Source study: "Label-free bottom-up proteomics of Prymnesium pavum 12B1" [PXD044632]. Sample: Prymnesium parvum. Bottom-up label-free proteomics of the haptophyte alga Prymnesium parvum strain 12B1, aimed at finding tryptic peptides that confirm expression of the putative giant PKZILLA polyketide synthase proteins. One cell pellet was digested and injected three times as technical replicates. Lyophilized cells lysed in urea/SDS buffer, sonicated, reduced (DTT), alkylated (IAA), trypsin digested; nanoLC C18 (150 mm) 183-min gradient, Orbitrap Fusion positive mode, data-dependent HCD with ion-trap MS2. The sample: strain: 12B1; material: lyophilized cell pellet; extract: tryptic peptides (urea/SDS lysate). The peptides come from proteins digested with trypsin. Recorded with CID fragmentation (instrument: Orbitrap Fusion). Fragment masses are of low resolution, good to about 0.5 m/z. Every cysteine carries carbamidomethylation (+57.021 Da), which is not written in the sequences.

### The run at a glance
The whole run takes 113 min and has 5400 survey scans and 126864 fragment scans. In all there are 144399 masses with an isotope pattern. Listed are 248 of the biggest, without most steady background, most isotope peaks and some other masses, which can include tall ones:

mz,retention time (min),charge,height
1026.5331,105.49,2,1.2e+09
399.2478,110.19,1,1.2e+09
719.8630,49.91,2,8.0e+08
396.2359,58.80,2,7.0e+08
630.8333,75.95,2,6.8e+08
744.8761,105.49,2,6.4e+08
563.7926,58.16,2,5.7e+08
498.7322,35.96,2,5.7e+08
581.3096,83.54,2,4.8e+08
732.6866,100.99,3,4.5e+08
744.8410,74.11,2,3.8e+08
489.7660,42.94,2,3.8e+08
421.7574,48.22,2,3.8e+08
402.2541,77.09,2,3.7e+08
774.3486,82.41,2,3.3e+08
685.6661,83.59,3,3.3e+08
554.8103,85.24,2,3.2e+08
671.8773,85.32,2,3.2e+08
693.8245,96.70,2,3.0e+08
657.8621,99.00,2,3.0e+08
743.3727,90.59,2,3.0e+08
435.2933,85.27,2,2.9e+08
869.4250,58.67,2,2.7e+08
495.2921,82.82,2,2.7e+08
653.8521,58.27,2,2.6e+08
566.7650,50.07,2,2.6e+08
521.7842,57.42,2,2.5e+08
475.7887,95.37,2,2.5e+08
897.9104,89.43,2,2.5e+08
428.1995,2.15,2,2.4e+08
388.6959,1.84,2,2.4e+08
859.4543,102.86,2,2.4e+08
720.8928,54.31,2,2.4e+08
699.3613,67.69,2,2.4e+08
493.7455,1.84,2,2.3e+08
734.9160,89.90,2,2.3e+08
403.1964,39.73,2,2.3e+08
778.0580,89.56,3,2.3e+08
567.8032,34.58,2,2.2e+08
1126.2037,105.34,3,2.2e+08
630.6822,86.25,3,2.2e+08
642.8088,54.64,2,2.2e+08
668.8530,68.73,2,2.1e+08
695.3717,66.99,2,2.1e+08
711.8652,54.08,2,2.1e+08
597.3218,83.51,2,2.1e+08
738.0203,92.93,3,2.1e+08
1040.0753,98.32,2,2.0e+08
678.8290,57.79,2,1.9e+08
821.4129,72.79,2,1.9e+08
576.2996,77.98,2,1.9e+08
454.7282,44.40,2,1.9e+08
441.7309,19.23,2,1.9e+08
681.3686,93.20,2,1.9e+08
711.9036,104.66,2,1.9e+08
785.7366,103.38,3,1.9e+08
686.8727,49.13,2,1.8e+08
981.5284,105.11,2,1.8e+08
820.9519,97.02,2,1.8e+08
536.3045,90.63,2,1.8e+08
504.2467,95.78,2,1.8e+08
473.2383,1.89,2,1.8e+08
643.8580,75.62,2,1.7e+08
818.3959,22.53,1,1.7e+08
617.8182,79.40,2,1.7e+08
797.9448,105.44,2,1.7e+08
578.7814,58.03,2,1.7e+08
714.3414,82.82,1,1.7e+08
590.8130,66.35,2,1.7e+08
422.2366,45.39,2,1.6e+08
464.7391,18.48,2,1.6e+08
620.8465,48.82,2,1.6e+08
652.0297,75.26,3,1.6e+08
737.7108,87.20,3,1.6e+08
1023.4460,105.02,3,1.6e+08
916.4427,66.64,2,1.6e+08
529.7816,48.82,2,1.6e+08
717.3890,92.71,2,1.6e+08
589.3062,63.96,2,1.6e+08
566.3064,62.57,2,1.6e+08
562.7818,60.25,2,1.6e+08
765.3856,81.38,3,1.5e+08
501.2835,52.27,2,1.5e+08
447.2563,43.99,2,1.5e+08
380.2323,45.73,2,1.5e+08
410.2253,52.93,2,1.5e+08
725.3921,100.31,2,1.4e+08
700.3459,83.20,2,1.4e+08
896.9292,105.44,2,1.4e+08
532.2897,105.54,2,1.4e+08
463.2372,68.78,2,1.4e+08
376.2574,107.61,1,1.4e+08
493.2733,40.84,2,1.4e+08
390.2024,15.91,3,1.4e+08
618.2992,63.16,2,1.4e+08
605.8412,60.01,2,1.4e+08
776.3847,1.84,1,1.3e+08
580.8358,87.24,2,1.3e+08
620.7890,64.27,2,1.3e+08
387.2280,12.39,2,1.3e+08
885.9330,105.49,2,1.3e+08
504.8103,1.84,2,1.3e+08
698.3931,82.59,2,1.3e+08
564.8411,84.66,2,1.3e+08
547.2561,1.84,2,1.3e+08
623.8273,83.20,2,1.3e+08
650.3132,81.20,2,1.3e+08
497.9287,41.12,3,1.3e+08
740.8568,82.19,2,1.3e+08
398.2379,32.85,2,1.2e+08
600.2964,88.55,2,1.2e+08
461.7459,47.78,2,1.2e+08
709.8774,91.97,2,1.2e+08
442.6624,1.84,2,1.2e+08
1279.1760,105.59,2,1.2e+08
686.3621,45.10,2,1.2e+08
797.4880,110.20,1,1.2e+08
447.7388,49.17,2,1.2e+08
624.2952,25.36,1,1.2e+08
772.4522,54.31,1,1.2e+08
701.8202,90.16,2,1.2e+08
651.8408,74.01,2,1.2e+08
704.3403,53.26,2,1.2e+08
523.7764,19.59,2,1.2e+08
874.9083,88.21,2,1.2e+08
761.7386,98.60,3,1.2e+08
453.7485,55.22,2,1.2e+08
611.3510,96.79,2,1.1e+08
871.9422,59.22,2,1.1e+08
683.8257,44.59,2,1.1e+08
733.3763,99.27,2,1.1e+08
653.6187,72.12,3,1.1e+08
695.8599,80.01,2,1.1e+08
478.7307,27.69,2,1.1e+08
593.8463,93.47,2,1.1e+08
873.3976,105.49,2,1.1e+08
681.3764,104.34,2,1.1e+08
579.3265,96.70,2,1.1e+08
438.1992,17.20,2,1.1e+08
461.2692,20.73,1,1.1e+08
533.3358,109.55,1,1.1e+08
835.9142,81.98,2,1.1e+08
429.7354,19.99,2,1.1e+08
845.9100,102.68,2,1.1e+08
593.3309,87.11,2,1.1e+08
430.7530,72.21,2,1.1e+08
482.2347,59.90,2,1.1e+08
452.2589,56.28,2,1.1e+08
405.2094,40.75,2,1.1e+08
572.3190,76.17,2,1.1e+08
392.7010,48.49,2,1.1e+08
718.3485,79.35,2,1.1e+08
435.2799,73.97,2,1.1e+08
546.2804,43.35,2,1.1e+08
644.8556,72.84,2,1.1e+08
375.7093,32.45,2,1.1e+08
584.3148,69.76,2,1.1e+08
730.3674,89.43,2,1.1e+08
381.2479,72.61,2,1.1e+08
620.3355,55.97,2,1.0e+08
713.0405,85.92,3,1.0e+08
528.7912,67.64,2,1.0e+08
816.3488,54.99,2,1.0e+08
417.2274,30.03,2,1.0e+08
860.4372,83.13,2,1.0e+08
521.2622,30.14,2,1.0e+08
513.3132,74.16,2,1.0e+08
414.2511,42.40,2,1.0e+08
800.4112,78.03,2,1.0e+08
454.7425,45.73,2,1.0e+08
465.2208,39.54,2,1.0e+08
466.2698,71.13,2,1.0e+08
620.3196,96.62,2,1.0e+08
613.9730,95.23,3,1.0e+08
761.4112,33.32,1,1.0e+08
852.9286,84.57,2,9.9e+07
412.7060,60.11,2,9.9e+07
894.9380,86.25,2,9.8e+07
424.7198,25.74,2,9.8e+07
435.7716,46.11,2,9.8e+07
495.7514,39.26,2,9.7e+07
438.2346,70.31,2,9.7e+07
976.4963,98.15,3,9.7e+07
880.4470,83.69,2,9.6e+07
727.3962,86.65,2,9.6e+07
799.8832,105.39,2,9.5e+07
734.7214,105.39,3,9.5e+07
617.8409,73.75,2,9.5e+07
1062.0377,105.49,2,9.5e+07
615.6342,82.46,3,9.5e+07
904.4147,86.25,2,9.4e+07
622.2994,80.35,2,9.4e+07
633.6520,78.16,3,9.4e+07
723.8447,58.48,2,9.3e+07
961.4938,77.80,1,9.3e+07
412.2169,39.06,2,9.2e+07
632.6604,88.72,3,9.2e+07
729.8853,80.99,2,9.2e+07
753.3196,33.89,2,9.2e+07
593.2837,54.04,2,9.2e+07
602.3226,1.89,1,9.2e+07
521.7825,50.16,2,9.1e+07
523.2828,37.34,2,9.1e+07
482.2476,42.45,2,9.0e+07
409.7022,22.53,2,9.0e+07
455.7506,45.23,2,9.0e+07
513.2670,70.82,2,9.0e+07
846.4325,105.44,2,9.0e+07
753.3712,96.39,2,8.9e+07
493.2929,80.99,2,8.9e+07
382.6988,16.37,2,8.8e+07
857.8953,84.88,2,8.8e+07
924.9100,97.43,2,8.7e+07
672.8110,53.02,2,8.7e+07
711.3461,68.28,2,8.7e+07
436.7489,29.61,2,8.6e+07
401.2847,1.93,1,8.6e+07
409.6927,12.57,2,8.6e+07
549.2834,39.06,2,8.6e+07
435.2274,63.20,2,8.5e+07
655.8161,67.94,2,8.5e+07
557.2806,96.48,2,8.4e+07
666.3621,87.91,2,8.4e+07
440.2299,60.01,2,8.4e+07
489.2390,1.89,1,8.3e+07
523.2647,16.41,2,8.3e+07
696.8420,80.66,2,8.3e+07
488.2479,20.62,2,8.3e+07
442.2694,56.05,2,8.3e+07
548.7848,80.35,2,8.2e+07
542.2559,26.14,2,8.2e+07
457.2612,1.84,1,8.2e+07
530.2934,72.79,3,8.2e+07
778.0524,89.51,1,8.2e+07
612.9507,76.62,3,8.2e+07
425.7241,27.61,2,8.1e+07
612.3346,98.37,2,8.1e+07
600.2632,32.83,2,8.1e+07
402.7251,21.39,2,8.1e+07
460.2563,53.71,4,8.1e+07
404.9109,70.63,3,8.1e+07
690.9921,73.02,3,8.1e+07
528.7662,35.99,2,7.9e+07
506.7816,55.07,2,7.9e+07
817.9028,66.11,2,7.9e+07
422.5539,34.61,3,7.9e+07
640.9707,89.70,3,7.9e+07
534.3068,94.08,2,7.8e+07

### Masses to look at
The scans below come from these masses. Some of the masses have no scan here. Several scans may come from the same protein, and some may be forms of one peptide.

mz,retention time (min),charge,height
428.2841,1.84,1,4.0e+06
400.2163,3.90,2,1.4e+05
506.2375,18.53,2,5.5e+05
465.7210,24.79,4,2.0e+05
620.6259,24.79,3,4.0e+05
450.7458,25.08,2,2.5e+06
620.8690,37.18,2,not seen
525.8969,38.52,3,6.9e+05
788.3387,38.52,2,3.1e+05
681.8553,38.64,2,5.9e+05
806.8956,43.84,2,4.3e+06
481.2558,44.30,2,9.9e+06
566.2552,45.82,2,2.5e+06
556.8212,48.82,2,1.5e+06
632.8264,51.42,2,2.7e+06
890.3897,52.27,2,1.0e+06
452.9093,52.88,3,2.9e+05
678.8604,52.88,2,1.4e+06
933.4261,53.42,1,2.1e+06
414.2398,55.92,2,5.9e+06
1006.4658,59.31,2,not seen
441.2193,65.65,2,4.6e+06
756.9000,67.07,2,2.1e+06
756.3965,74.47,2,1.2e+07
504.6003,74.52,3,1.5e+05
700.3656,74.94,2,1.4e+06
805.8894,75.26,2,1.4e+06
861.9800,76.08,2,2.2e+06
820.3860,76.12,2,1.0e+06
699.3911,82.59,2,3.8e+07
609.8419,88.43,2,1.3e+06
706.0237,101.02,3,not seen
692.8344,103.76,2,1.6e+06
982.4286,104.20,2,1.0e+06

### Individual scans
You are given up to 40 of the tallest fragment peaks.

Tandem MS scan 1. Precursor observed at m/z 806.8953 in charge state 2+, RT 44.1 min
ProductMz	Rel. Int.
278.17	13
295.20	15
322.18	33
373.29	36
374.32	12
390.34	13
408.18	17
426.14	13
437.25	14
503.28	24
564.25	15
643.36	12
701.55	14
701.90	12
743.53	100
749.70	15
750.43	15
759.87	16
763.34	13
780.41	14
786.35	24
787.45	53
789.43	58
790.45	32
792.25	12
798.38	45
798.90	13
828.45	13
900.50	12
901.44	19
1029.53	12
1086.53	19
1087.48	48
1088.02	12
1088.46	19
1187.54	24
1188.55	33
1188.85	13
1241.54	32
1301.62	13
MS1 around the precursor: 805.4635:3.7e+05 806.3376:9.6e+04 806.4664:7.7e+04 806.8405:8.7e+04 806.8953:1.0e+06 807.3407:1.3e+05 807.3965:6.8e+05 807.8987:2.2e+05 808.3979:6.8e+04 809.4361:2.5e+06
Leading candidate: NPTLTGENPSTGAPTR (firm, 99%)
Protein: Pentapeptide repeat-containing protein (AB1Y20_009501, A0AB34K2C4)
Fragment assignments:
295.20,b3-H2O
373.29,y3
374.32,y3 isotope
408.18,b4-H2O
426.14,b4
701.55,y14++
786.35,y8
900.50,y9
1029.53,y10
1086.53,y11
1187.54,y12

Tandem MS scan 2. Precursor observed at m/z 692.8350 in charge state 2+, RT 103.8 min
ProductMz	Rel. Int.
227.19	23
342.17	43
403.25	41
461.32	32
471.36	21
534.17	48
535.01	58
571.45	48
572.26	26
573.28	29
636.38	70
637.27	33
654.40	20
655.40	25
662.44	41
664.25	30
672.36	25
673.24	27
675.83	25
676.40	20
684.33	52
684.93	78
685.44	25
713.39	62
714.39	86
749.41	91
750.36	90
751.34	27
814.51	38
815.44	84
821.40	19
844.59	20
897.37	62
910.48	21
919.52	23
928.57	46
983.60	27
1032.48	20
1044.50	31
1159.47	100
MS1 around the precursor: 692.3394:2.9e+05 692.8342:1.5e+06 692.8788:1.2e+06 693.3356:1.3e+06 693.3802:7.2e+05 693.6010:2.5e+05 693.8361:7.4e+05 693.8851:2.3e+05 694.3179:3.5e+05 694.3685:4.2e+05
Leading candidate: LLDFFSQMNNR (firm, 99%)
Protein: Ion transport domain-containing protein (AB1Y20_002365, A0AB34J8Y3)
Fragment assignments:
227.19,b2
342.17,b3
403.25,y3
461.32,a4
471.36,b4-H2O
534.17,y4
636.38,b5
637.27,b5 isotope
662.44,y5
749.41,y6

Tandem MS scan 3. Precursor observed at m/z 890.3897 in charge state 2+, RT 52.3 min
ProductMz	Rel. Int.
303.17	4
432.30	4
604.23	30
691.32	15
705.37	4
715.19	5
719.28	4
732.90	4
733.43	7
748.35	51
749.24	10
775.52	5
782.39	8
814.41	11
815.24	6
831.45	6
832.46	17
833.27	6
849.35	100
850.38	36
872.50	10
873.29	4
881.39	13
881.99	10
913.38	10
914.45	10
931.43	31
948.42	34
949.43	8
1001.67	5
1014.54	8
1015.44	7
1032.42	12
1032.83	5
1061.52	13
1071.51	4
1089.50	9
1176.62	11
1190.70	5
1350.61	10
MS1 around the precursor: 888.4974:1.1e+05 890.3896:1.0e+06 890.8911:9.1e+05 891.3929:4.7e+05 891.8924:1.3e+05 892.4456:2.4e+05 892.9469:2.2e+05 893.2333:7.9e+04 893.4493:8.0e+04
Leading candidate: SEVNCELVTGSGDEQR (firm, 99%)
Protein: Uncharacterized protein (AB1Y20_016604, A0AB34ID77)
Fragment assignments:
303.17,y2
432.30,y3
604.23,y5
691.32,y6
719.28,b6
732.90,y13++
748.35,y7
749.24,y7 isotope
782.39,y14++
814.41,b7-H2O
831.45,y8-H2O
832.46,b7
833.27,b7 isotope
849.35,y8
850.38,y8 isotope
881.39,parent-H2O++
913.38,b8-H2O
931.43,b8
948.42,y9
949.43,y9 isotope
1014.54,b9-H2O
1032.42,b9
1061.52,y10
1071.51,b10-H2O
1089.50,b10
1176.62,b11
1190.70,y11
1350.61,y12

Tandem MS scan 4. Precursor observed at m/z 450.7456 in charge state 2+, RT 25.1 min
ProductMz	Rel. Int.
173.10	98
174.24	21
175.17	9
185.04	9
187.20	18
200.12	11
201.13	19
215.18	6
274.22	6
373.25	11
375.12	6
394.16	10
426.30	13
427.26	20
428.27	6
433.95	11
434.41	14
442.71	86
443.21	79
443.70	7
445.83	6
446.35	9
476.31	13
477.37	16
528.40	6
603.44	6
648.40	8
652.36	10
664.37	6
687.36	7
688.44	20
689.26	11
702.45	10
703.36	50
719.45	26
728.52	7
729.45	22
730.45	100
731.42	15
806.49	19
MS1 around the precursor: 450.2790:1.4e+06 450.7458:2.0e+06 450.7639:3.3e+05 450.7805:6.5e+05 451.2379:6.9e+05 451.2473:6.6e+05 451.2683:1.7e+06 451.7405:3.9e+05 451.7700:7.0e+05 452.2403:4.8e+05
Leading candidate: unknown

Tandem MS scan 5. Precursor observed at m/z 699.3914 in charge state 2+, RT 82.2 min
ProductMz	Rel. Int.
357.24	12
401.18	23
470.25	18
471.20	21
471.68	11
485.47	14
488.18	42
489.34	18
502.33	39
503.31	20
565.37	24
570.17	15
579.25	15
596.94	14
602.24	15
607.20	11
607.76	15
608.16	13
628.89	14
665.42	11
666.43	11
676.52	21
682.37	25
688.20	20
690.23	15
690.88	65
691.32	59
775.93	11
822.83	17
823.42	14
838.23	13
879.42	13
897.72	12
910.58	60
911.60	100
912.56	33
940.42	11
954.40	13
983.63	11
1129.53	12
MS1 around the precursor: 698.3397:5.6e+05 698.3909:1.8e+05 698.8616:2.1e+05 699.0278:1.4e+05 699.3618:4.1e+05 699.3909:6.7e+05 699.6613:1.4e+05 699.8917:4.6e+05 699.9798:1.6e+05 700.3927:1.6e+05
Leading candidate: IAMTAPVLVTPER (good, 90%)
Protein: Heme-binding protein 2 (AB1Y20_015529, A0AB34K0H8)
Fragment assignments:
401.18,y3
470.25,b5-H2O
488.18,b5
489.34,b5 isotope
502.33,y4
666.43,b7-H2O
690.88,parent-H2O++
691.32,parent-NH3++
910.58,y8

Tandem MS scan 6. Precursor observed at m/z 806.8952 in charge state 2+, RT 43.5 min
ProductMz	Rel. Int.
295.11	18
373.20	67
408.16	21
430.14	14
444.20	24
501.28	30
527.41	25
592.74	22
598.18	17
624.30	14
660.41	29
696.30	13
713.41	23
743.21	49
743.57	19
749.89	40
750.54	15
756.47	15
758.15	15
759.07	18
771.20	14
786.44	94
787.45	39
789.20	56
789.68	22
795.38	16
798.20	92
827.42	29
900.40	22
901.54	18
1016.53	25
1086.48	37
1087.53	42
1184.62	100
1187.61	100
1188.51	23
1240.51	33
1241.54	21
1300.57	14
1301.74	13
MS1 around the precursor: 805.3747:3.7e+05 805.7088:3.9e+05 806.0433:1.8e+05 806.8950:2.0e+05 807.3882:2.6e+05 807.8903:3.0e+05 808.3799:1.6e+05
Same precursor as scan 1. The peaks in common include scan 1's y3, y8, y9, y11 and y12.
Leading candidate: NPTLTGENPSTGAPTR (firm, 99%)
Protein: Pentapeptide repeat-containing protein (AB1Y20_009501, A0AB34K2C4)
Fragment assignments:
295.11,b3-H2O
373.20,y3
408.16,b4-H2O
444.20,y4
501.28,y5
527.41,b5
696.30,b7-NH3
713.41,b7
749.89,y15++
786.44,y8
787.45,y8 isotope
798.20,parent-H2O++
827.42,b8
900.40,y9
1086.48,y11
1187.61,y12
1188.51,y12 isotope
1240.51,b13
1241.54,b13 isotope
1300.57,y13
1301.74,y13 isotope

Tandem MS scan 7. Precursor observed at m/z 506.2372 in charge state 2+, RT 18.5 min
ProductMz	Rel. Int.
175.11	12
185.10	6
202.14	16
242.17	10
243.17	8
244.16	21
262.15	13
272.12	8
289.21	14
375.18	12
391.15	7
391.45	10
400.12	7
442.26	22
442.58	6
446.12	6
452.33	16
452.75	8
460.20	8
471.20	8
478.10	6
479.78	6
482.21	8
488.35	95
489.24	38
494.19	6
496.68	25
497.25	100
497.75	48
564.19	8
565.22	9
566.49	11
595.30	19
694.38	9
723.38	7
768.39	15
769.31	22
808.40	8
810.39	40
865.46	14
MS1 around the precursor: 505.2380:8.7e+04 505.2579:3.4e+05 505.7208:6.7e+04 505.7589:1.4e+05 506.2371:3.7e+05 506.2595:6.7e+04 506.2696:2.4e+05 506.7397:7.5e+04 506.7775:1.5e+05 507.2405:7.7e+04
Leading candidate: SNSQGYIDK (firm, 99%)
Protein: Ion transport domain-containing protein (AB1Y20_002365, A0AB34J8Y3)
Fragment assignments:
185.10,b2-NH3
202.14,b2
244.16,y2-H2O
262.15,y2
272.12,b3-NH3
289.21,b3
375.18,y3
400.12,b4-NH3
446.12,a5
497.25,parent-H2O++
595.30,y5
723.38,y6
810.39,y7
865.46,b8

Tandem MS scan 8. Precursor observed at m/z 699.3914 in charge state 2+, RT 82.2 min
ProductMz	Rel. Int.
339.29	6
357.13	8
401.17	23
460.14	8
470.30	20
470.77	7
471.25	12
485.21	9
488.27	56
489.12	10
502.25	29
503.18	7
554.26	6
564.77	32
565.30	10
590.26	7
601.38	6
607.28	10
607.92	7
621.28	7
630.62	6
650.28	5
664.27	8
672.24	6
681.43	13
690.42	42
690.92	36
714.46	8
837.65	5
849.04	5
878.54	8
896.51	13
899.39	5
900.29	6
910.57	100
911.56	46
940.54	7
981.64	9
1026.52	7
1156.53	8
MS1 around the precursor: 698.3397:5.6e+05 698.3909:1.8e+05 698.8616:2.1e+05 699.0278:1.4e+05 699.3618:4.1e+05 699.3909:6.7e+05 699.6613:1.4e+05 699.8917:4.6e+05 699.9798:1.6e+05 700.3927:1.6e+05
The same precursor as scan 5 and at about the same time. The peaks in common include that scan's b5, y3, y4 and y8.
Leading candidate: IAMTAPVLVTPER (firm, 99%)
Protein: Heme-binding protein 2 (AB1Y20_015529, A0AB34K0H8)
Fragment assignments:
401.17,y3
460.14,a5
470.30,b5-H2O
485.21,y4-NH3
488.27,b5
489.12,b5 isotope
502.25,y4
503.18,y4 isotope
601.38,y5
607.28,y11++
690.42,parent-H2O++
714.46,y6
878.54,b9-H2O
896.51,b9
910.57,y8
911.56,y8 isotope
981.64,y9

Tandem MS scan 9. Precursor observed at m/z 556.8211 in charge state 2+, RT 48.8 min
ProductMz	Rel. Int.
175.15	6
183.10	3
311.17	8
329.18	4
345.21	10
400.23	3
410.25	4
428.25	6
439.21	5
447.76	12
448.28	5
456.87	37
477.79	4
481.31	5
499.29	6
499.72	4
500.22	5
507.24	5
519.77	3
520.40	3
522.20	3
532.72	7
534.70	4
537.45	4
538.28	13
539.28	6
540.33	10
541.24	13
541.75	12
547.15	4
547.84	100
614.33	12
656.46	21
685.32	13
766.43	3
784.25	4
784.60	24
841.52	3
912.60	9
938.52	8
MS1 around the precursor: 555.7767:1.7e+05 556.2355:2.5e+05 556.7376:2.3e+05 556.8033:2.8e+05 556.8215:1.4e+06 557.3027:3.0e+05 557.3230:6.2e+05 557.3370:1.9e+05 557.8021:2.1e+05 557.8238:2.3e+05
Leading candidate: VTQQTPLGIR (firm, 99%)
Protein: Uncharacterized protein (AB1Y20_016604, A0AB34ID77)
Fragment assignments:
175.15,y1
183.10,b2-H2O
311.17,b3-H2O
329.18,b3
345.21,y3
439.21,b4-H2O
447.76,y8-H2O++
456.87,y8++
507.24,y9++
537.45,y5-H2O
538.28,y5-NH3
539.28,y5-NH3 isotope
540.33,b5-H2O
541.24,b5-NH3
547.84,parent-H2O++
656.46,y6
766.43,y7-H2O
784.60,y7
912.60,y8
938.52,b9

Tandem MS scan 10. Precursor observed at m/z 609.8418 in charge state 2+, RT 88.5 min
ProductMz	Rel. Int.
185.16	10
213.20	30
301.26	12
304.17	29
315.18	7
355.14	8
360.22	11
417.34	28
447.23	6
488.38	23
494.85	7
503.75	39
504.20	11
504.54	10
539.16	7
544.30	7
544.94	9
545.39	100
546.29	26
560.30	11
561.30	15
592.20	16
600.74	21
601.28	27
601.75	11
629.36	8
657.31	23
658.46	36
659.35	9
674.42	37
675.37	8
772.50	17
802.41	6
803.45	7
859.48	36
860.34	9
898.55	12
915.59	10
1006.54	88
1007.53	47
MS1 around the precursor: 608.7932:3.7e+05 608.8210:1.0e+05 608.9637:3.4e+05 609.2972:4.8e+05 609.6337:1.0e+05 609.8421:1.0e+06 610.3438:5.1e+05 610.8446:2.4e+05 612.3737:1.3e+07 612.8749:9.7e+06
Leading candidate: VLFSNLGAIER (firm, 99%)
Protein: Aspartoacylase (AB1Y20_009779, A0AB34K621)
Fragment assignments:
185.16,a2
213.20,b2
304.17,y2
360.22,b3
417.34,y3
447.23,b4
488.38,y4
494.85,y9-H2O++
503.75,y9++
544.30,b5-NH3
545.39,y5
546.29,y5 isotope
560.30,y10++
561.30,b5
600.74,parent-H2O++
657.31,b6-NH3
658.46,y6
659.35,y6 isotope
674.42,b6
675.37,b6 isotope
772.50,y7
802.41,b8
859.48,y8
860.34,y8 isotope
898.55,b9-NH3
915.59,b9
1006.54,y9
1007.53,y9 isotope

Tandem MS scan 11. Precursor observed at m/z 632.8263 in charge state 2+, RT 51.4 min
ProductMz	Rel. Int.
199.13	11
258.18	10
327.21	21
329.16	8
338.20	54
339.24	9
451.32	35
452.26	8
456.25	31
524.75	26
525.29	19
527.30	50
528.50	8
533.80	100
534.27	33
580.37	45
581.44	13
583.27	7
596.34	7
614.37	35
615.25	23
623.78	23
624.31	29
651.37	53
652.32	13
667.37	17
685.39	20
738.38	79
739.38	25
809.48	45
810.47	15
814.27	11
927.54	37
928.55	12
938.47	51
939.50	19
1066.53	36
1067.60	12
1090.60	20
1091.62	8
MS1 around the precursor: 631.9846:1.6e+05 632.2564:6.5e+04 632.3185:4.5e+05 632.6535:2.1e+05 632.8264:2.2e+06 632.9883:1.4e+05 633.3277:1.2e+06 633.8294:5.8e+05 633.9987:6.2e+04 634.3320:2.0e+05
Leading candidate: VVQEASAELYR (firm, 99%)
Protein: Ion transport domain-containing protein (AB1Y20_002365, A0AB34J8Y3)
Fragment assignments:
199.13,b2
327.21,b3
338.20,y2
451.32,y3
452.26,y3 isotope
456.25,b4
524.75,y9-H2O++
527.30,b5
533.80,y9++
580.37,y4
581.44,y4 isotope
583.27,y10++
596.34,b6-H2O
614.37,b6
623.78,parent-H2O++
651.37,y5
652.32,y5 isotope
667.37,b7-H2O
685.39,b7
738.38,y6
739.38,y6 isotope
809.48,y7
810.47,y7 isotope
814.27,b8
927.54,b9
928.55,b9 isotope
938.47,y8
939.50,y8 isotope
1066.53,y9
1067.60,y9 isotope
1090.60,b10
1091.62,b10 isotope

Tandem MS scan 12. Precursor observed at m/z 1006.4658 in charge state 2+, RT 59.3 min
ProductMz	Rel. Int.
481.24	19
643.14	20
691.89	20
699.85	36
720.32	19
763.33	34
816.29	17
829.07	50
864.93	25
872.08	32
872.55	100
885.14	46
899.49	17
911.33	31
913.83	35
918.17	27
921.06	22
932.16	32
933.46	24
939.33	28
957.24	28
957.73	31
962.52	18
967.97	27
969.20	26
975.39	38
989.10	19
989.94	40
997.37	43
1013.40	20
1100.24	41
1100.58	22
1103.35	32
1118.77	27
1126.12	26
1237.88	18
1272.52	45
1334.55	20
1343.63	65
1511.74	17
Leading candidate: GADPAAADSGGETPQQIAEAR (tentative, 60%); or something else (tentative, 40%)
Protein: J domain-containing protein (AB1Y20_018166, A0AB34JMP4), if the peptide is right
Fragment assignments:
885.14,y18++
933.46,y19-H2O++
997.37,parent-H2O++
1013.40,y9
1100.24,b13
1343.63,y13
1511.74,y15-H2O

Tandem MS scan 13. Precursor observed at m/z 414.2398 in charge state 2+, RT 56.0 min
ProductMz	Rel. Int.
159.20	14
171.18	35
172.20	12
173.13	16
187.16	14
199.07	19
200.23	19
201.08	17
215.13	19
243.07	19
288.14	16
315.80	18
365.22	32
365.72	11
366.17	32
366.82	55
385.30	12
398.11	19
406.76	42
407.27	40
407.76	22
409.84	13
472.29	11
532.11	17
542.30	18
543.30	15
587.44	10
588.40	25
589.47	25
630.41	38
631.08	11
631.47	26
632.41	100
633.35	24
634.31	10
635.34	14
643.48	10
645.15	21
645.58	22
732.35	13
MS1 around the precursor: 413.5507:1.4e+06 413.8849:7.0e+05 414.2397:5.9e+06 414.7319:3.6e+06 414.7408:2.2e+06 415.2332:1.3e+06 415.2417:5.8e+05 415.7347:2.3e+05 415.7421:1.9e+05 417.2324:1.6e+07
Leading candidate: no reliable match

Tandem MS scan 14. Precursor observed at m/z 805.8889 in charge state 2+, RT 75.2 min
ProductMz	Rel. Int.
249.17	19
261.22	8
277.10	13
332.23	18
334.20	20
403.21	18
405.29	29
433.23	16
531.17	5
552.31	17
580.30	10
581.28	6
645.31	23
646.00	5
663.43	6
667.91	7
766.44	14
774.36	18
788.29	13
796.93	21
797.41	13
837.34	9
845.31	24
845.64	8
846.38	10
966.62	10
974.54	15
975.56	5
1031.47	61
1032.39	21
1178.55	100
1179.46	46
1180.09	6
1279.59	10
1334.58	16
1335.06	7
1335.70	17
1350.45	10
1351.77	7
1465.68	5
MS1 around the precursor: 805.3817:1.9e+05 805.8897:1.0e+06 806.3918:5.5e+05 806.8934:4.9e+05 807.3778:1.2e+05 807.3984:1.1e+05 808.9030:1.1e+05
Leading candidate: YIGVFGEAENQAANK (firm, 99%)
Protein: Heme-binding protein 2 (AB1Y20_015529, A0AB34K0H8)
Fragment assignments:
249.17,a2
261.22,y2
277.10,b2
332.23,y3
334.20,b3
403.21,y4
405.29,a4
433.23,b4
531.17,y5
552.31,a5
580.30,b5
645.31,y6
667.91,y13++
766.44,b7
774.36,y7
796.93,parent-H2O++
837.34,b8
845.31,y8
974.54,y9
975.56,y9 isotope
1031.47,y10
1032.39,y10 isotope
1178.55,y11
1179.46,y11 isotope
1279.59,b12
1334.58,y13

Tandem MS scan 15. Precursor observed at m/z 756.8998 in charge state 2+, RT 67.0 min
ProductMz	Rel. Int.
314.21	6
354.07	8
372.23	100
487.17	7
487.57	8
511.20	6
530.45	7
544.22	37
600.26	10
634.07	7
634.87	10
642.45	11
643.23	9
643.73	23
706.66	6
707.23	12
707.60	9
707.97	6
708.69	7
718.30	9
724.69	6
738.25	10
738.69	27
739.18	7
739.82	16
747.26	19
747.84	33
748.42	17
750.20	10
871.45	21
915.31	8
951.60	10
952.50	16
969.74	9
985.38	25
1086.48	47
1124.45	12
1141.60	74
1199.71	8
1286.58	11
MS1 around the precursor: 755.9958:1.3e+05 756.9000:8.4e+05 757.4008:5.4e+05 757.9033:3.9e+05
Leading candidate: LLSLTNNNVGDPGAK (firm, 99%)
Protein: Ion transport domain-containing protein (AB1Y20_002365, A0AB34J8Y3)
Fragment assignments:
314.21,b3
354.07,y4-H2O
372.23,y4
487.17,y5
544.22,y6
600.26,y12++
634.87,y13-H2O++
642.45,b6
643.73,y13++
738.25,b7-H2O
747.84,parent-H2O++
871.45,y9
951.60,b9-H2O
952.50,b9-NH3
969.74,b9
985.38,y10
1086.48,y11
1124.45,b11-NH3
1141.60,b11
1199.71,y12
1286.58,y13

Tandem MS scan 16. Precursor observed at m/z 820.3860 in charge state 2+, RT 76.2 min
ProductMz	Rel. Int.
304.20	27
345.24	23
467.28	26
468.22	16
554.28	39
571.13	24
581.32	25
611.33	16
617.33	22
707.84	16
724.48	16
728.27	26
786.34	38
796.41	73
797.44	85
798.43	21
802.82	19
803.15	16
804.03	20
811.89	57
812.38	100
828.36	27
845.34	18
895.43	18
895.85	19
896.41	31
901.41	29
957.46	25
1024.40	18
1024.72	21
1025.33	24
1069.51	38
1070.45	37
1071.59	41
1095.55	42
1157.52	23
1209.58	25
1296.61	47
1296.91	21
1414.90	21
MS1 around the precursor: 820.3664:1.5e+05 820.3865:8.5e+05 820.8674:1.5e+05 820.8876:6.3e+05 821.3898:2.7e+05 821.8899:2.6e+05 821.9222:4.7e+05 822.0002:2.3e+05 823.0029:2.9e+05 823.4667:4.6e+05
Leading candidate: CALSNAQVSELYER (good, 90%)
Protein: Ion transport domain-containing protein (AB1Y20_002365, A0AB34J8Y3)
Fragment assignments:
304.20,y2
345.24,b3
467.28,y3
617.33,b6
728.27,b7-NH3
796.41,y6
812.38,parent-NH3++
895.43,y7

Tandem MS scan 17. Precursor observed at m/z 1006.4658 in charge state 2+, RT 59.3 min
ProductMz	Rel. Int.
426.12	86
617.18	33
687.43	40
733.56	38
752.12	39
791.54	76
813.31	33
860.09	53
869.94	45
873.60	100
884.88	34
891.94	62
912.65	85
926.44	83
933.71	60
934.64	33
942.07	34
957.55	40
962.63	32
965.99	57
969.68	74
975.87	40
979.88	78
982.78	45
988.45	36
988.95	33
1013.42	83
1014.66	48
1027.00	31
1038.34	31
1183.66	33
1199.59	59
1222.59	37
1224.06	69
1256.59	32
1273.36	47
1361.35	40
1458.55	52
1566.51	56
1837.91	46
Leading candidate: GADPAAADSGGETPQQIAEAR (firm, 99%)
Protein: J domain-containing protein (AB1Y20_018166, A0AB34JMP4)
Fragment assignments:
687.43,y6
813.31,b10
884.88,y18++
912.65,y8
1013.42,y9
1199.59,y11
1256.59,y12
1458.55,y14
1566.51,b17
1837.91,b20

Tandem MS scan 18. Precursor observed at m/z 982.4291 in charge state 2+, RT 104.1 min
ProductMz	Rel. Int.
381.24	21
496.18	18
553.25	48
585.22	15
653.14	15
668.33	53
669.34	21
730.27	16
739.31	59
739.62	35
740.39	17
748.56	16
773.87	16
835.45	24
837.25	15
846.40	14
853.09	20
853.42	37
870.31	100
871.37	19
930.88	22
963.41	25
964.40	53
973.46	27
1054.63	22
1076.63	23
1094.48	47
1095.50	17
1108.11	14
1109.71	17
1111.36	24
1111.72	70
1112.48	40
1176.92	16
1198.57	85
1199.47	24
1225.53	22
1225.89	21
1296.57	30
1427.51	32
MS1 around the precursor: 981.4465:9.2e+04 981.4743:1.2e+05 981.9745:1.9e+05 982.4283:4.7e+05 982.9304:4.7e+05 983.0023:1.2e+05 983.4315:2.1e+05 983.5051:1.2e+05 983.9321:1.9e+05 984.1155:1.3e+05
Leading candidate: DASTYDLSGALMADGDFSK (firm, 99%)
Protein: Pentapeptide repeat-containing protein (AB1Y20_009501, A0AB34K2C4)
Fragment assignments:
381.24,y3
496.18,y4
553.25,y5
653.14,b6
668.33,y6
669.34,y6 isotope
739.31,y7
835.45,b8-H2O
853.42,b8
870.31,y8
871.37,y8 isotope
963.41,b10-H2O
973.46,parent-H2O++
1054.63,y10
1094.48,b11
1095.50,b11 isotope
1111.72,y11
1198.57,y12
1199.47,y12 isotope
1225.53,b12
1296.57,b13

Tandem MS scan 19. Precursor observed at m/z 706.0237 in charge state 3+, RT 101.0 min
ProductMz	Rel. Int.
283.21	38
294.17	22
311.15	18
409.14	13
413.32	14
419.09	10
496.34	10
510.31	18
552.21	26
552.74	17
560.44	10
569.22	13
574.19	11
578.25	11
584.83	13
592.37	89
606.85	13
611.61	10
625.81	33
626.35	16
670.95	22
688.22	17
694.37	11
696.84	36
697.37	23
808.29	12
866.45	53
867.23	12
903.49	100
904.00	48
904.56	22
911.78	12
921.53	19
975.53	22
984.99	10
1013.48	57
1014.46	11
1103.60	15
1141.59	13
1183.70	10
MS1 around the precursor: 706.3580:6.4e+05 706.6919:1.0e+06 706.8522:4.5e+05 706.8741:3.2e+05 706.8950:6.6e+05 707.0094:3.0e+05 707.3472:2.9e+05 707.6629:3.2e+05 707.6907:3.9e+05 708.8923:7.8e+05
Leading candidate: FYGGRPILAQFCPVTDFK (firm, 99%)
Protein: Uncharacterized protein (AB1Y20_016725, A0AB34I945)
Fragment assignments:
283.21,a2
294.17,y2
311.15,b2
409.14,y3
510.31,y4
552.21,b10++
606.85,y10++
625.81,b11++
696.84,b12-H2O++
866.45,y7
903.49,y16++
975.53,b9
984.99,y17++
1013.48,y8
1014.46,y8 isotope
1103.60,b10
1141.59,y9

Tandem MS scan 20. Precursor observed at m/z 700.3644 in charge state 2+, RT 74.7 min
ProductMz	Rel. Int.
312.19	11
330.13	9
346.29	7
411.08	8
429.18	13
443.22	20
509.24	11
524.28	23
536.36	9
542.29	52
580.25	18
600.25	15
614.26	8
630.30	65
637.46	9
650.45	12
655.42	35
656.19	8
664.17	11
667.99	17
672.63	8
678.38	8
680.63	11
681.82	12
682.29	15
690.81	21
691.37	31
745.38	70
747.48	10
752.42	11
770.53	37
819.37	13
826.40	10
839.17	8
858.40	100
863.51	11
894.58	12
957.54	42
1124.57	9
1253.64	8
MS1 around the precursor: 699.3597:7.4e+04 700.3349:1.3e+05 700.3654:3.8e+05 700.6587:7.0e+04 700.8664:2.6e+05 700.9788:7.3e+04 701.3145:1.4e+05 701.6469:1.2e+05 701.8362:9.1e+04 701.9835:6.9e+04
Leading candidate: ISELVLDPEQEK (firm, 99%)
Protein: Uncharacterized protein (AB1Y20_016604, A0AB34ID77)
Fragment assignments:
312.19,b3-H2O
330.13,b3
443.22,b4
524.28,b5-H2O
542.29,b5
600.25,y10++
630.30,y5
637.46,b6-H2O
655.42,b6
691.37,parent-H2O++
745.38,y6
752.42,b7-H2O
770.53,b7
858.40,y7
957.54,y8
1124.57,b10
1253.64,b11

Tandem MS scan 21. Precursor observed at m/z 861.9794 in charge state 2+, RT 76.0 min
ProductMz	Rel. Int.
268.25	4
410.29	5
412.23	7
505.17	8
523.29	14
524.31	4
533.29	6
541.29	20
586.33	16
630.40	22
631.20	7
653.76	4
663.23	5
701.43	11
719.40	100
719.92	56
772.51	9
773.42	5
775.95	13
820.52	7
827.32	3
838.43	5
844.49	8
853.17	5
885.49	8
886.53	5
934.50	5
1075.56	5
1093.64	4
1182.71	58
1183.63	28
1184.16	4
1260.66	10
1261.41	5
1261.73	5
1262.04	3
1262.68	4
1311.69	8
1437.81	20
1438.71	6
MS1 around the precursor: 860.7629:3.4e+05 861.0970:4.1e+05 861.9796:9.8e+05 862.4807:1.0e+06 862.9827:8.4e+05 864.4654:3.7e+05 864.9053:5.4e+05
Leading candidate: ATIPSAPTVIAAPTSPTK (good, 90%)
Protein: Uncharacterized protein (AB1Y20_016604, A0AB34ID77)
Fragment assignments:
268.25,b3-H2O
523.29,b6-H2O
533.29,y5
541.29,b6
630.40,y6
631.20,y6 isotope
701.43,y7
719.40,y15++
772.51,y8
773.42,y8 isotope
775.95,y16++
820.52,b9-H2O
838.43,b9
853.17,parent-H2O++
885.49,y9
886.53,y9 isotope
934.50,b10-NH3
1075.56,b12-H2O
1093.64,b12
1182.71,y12
1183.63,y12 isotope
1437.81,y15
1438.71,y15 isotope

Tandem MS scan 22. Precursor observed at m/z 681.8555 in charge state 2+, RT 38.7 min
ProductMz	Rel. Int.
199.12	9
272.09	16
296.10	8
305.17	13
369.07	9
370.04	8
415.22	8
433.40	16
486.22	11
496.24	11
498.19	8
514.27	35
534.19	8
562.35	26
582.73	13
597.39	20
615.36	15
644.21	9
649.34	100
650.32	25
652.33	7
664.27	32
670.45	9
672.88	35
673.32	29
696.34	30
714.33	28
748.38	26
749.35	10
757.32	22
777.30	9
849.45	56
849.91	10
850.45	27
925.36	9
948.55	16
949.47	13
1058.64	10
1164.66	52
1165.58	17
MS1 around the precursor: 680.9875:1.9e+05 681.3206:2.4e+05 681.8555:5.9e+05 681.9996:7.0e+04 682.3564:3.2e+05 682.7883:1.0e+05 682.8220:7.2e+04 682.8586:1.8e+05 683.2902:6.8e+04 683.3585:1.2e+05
Leading candidate: VVSEVTVSEQSAK (firm, 99%)
Protein: Aspartoacylase (AB1Y20_009779, A0AB34K621)
Fragment assignments:
199.12,b2
305.17,y3
415.22,b4
433.40,y4
486.22,a5
496.24,b5-H2O
514.27,b5
562.35,y5
582.73,y11++
597.39,b6-H2O
615.36,b6
649.34,y6
650.32,y6 isotope
672.88,parent-H2O++
696.34,b7-H2O
714.33,b7
748.38,y7
749.35,y7 isotope
849.45,y8
948.55,y9
1058.64,b10
1164.66,y11
1165.58,y11 isotope

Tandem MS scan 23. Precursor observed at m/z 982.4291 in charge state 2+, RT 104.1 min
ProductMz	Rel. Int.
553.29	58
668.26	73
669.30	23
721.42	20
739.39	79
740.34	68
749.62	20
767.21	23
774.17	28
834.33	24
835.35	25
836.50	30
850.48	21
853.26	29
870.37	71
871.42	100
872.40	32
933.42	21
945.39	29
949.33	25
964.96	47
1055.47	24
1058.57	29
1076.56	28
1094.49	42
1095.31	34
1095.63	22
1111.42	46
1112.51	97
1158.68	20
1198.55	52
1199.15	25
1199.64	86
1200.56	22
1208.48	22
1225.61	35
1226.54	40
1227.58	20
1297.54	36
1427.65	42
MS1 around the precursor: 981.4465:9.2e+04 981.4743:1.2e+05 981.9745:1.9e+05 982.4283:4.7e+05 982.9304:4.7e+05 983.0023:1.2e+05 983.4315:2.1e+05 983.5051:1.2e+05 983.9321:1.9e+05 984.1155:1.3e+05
Same precursor as scan 18 and at about the same time. Recurring here: that scan's b11, b12, y5, y6, y7, y8, y11 and y12.
Leading candidate: DASTYDLSGALMADGDFSK (good, 90%)
Protein: Pentapeptide repeat-containing protein (AB1Y20_009501, A0AB34K2C4)
Fragment assignments:
553.29,y5
668.26,y6
669.30,y6 isotope
721.42,y7-H2O
739.39,y7
835.35,b8-H2O
853.26,b8 or y8-NH3
870.37,y8
1076.56,b11-H2O
1094.49,b11
1095.31,b11 isotope
1111.42,y11
1198.55,y12
1225.61,b12

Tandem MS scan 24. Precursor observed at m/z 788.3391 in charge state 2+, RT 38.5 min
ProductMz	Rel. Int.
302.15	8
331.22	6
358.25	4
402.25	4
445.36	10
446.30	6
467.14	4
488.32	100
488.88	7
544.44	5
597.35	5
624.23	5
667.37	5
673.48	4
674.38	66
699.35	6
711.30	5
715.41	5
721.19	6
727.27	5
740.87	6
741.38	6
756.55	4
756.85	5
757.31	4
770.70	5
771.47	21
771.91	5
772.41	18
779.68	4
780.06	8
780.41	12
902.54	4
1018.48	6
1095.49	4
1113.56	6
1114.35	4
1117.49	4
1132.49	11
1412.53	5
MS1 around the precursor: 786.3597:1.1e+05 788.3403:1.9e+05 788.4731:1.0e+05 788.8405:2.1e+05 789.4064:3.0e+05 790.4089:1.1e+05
Leading candidate: EQADDDDDQVNAIK (good, 90%)
Protein: Ion transport domain-containing protein (AB1Y20_002365, A0AB34J8Y3)
Fragment assignments:
331.22,y3
445.36,y4
544.44,y5
624.23,y11++
674.38,b6
771.47,b7-H2O
902.54,y8
1113.56,b10-H2O
1132.49,y10
1412.53,b13-NH3

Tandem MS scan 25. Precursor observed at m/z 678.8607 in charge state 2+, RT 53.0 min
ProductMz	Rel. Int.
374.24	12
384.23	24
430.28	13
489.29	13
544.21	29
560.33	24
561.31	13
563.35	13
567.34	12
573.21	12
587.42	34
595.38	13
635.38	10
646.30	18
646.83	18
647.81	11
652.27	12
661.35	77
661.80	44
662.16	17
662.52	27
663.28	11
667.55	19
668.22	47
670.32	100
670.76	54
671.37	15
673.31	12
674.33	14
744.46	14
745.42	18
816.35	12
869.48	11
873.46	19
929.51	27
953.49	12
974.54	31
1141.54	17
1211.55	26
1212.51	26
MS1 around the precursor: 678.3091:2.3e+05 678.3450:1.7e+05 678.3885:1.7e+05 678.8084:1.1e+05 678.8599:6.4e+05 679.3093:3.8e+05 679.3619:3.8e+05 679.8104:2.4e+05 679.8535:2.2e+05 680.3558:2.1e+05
Leading candidate: LAAGATGAALADGAAR (good, 90%)
Protein: DUF1995 domain-containing protein (AB1Y20_006883, A0AB34IZM8)
Fragment assignments:
374.24,y4
384.23,b5
489.29,y5
560.33,y6
595.38,b8-H2O
670.32,parent-H2O++
670.76,parent-NH3++
673.31,y7
744.46,y8

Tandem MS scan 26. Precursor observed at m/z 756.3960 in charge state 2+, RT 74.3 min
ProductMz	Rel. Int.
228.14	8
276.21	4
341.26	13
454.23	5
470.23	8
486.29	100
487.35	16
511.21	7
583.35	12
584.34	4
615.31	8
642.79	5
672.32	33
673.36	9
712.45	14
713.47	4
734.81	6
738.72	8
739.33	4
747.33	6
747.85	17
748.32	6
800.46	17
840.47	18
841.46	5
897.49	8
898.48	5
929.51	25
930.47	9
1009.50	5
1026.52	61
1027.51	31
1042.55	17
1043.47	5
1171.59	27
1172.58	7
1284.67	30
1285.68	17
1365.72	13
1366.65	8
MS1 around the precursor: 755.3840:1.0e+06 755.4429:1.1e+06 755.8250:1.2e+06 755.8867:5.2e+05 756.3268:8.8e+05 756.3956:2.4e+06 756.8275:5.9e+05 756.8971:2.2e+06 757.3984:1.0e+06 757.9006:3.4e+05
Leading candidate: VQIELEQGEPLEK (firm, 99%)
Protein: 30S ribosomal protein S21 (AB1Y20_019769, A0AB34JW40)
Fragment assignments:
228.14,b2
276.21,y2
341.26,b3
470.23,b4
486.29,y4
487.35,y4 isotope
583.35,b5
584.34,b5 isotope
615.31,y5
642.79,y11++
672.32,y6
673.36,y6 isotope
712.45,b6
713.47,b6 isotope
747.33,parent-H2O++
800.46,y7
840.47,b7
841.46,b7 isotope
897.49,b8
898.48,b8 isotope
929.51,y8
930.47,y8 isotope
1009.50,b9-NH3
1026.52,b9
1027.51,b9 isotope
1042.55,y9
1043.47,y9 isotope
1171.59,y10
1172.58,y10 isotope
1284.67,y11
1285.68,y11 isotope
1365.72,b12
1366.65,b12 isotope

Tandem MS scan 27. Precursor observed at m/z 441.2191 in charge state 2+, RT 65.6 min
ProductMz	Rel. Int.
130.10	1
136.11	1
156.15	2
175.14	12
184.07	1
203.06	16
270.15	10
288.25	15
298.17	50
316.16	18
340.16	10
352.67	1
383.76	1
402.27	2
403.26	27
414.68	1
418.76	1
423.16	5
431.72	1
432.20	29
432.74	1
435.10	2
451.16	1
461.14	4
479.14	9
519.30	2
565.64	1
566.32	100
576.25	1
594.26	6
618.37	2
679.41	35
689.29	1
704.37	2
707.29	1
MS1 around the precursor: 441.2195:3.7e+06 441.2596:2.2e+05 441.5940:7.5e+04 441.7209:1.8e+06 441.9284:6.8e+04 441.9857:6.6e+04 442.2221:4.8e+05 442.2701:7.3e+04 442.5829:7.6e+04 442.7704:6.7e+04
Leading candidate: DSLYDLR (firm, 99%)
Protein: Pentapeptide repeat-containing protein (AB1Y20_009501, A0AB34K2C4)
Fragment assignments:
175.14,y1 or a2
203.06,b2
270.15,y2-H2O
288.25,y2
298.17,b3-H2O
316.16,b3
340.16,y5++
403.26,y3
432.20,parent-H2O++
461.14,b4-H2O
479.14,b4
566.32,y4
594.26,b5
679.41,y5

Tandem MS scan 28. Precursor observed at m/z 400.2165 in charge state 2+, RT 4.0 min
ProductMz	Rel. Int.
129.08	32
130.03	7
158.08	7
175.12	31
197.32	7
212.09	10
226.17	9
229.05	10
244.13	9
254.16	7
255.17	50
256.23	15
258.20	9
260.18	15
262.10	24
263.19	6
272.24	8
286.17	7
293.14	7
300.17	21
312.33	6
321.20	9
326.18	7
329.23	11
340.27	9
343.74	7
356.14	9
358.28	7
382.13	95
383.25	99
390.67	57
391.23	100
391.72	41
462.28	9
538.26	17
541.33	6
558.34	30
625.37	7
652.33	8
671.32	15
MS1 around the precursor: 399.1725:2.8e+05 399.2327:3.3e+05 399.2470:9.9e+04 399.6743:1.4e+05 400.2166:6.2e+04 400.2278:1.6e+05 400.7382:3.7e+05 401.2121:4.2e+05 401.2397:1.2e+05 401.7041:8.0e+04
Leading candidate: EEVLPGR (speculative, 20%); or ELDGLPR (speculative, 10%); or something else (fair, 70%)
The fragments do not clearly separate these candidates.
Protein: SET domain-containing protein (AB1Y20_008798, A0AB34IU79), if the peptide is right
Fragment assignments for the first candidate:
158.08,y1-NH3
175.12,y1
329.23,y3
340.27,b3-H2O
358.28,b3
391.23,parent-H2O++
541.33,y5
625.37,b6
652.33,y6-H2O

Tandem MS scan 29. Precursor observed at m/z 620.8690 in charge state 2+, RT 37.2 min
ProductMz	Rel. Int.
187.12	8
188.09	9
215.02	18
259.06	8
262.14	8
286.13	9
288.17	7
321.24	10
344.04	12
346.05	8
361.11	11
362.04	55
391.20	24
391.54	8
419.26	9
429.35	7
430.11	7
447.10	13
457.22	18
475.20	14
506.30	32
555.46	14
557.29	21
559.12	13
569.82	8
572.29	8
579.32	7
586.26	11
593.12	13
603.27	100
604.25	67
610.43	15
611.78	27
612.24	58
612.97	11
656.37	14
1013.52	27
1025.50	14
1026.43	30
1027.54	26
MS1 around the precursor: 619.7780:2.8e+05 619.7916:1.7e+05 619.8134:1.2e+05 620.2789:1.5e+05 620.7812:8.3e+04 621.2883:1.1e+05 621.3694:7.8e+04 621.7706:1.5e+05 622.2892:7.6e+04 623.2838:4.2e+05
Leading candidate: KVTQQTPLGIR (firm, 99%)
Protein: Uncharacterized protein (AB1Y20_016604, A0AB34ID77)
Fragment assignments:
288.17,y2
429.35,a4
457.22,b4
555.46,y5
557.29,a5 or y10++
612.24,parent-H2O++
656.37,y6
1013.52,y9

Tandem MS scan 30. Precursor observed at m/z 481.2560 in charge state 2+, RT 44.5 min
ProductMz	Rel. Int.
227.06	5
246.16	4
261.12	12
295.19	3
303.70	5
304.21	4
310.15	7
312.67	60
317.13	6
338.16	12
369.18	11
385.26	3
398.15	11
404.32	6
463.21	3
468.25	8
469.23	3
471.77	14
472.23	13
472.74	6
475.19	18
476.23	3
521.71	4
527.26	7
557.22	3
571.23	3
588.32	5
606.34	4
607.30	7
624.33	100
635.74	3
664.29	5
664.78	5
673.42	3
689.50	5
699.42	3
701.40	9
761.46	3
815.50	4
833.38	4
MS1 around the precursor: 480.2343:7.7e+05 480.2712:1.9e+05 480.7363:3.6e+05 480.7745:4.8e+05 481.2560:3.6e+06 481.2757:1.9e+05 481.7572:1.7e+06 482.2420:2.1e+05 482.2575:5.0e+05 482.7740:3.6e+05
Leading candidate: no confident match

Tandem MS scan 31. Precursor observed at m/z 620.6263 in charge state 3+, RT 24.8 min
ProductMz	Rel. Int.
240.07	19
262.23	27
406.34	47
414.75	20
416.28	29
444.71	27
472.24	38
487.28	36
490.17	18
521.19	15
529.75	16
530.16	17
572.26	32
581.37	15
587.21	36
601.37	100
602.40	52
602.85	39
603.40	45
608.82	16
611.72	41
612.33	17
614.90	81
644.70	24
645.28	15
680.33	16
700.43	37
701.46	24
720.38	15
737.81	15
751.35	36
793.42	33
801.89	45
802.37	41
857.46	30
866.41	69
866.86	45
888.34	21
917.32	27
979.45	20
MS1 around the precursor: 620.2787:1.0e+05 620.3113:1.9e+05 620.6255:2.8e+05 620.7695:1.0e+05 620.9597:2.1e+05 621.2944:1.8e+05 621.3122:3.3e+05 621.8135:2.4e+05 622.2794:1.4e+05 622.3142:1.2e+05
Leading candidate: KEQADDDDDQVNAIKR (firm, 99%)
Protein: Ion transport domain-containing protein (AB1Y20_002365, A0AB34J8Y3)
Fragment assignments:
240.07,b2-H2O
414.75,y7++
416.28,y3
472.24,y8++
487.28,y4
530.16,y9++
572.26,b5
587.21,y10++
601.37,y5
602.40,y5 isotope
614.90,parent-H2O+++
644.70,y11++
700.43,y6
737.81,y13++
801.89,y14++
857.46,y15-H2O++
866.41,y15++
917.32,b8

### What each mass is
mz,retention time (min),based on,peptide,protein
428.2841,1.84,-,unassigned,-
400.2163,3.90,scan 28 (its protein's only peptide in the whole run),EEVLPGR (only a guess),"SET domain-containing protein (A0AB34IU79), if the peptide is right (rests on one peptide)"
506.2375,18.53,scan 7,SNSQGYIDK,Ion transport domain-containing protein (A0AB34J8Y3)
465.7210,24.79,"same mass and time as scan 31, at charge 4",KEQADDDDDQVNAIKR,Ion transport domain-containing protein (A0AB34J8Y3)
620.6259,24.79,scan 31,KEQADDDDDQVNAIKR,Ion transport domain-containing protein (A0AB34J8Y3)
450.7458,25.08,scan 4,unassigned,-
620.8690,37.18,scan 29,KVTQQTPLGIR,Uncharacterized protein (A0AB34ID77)
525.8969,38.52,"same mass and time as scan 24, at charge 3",EQADDDDDQVNAIK,Ion transport domain-containing protein (A0AB34J8Y3)
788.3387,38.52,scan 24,EQADDDDDQVNAIK,Ion transport domain-containing protein (A0AB34J8Y3)
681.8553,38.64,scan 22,VVSEVTVSEQSAK,Aspartoacylase (A0AB34K621)
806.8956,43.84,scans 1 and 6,NPTLTGENPSTGAPTR,Pentapeptide repeat-containing protein (A0AB34K2C4)
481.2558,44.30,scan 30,unassigned,-
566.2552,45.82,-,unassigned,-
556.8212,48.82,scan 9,VTQQTPLGIR,Uncharacterized protein (A0AB34ID77)
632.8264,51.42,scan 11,VVQEASAELYR,Ion transport domain-containing protein (A0AB34J8Y3)
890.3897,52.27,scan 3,SEVNCELVTGSGDEQR,Uncharacterized protein (A0AB34ID77)
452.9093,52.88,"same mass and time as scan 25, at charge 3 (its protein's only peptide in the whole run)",LAAGATGAALADGAAR,DUF1995 domain-containing protein (A0AB34IZM8) (rests on one peptide)
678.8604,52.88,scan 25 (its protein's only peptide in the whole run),LAAGATGAALADGAAR,DUF1995 domain-containing protein (A0AB34IZM8) (rests on one peptide)
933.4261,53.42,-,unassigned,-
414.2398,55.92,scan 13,unassigned,-
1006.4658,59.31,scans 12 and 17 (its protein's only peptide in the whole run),GADPAAADSGGETPQQIAEAR,J domain-containing protein (A0AB34JMP4) (rests on one peptide)
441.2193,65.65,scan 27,DSLYDLR,Pentapeptide repeat-containing protein (A0AB34K2C4)
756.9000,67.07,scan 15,LLSLTNNNVGDPGAK,Ion transport domain-containing protein (A0AB34J8Y3)
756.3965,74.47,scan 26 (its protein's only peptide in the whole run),VQIELEQGEPLEK,30S ribosomal protein S21 (A0AB34JW40) (rests on one peptide)
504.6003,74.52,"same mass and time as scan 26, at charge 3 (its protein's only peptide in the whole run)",VQIELEQGEPLEK,30S ribosomal protein S21 (A0AB34JW40) (rests on one peptide)
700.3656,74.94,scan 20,ISELVLDPEQEK,Uncharacterized protein (A0AB34ID77)
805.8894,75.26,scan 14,YIGVFGEAENQAANK,Heme-binding protein 2 (A0AB34K0H8)
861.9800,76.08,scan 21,ATIPSAPTVIAAPTSPTK,Uncharacterized protein (A0AB34ID77)
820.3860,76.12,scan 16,CALSNAQVSELYER,Ion transport domain-containing protein (A0AB34J8Y3)
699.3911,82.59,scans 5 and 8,IAMTAPVLVTPER,Heme-binding protein 2 (A0AB34K0H8)
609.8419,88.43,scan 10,VLFSNLGAIER,Aspartoacylase (A0AB34K621)
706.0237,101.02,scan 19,FYGGRPILAQFCPVTDFK,Uncharacterized protein (A0AB34I945)
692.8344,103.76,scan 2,LLDFFSQMNNR,Ion transport domain-containing protein (A0AB34J8Y3)
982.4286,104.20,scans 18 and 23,DASTYDLSGALMADGDFSK,Pentapeptide repeat-containing protein (A0AB34K2C4)

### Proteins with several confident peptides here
- Scans 1, 6, 18, 23 and 27: 3 peptides of Pentapeptide repeat-containing protein (AB1Y20_009501, A0AB34K2C4). These scans cover residues 70-76, 84-102 and 181-196 of its 204 residues.
- Scans 2, 7, 11, 15, 16, 24 and 31: 7 peptides of Ion transport domain-containing protein (AB1Y20_002365, A0AB34J8Y3). These scans cover residues 332-345, 633-647, 655-663, 733-743 and 1329-1355 of its 1389 residues.
- Scans 3, 9, 20, 21 and 29: 5 peptides of Uncharacterized protein (AB1Y20_016604, A0AB34ID77). These scans cover residues 192-202, 214-229, 235-246 and 282-299 of its 303 residues.
- Scans 5, 8 and 14: 2 peptides of Heme-binding protein 2 (AB1Y20_015529, A0AB34K0H8). These scans cover residues 59-86 of its 208 residues.
- Scans 10 and 22: 2 peptides of Aspartoacylase (AB1Y20_009779, A0AB34K621). These scans cover residues 136-146 and 410-422 of its 427 residues.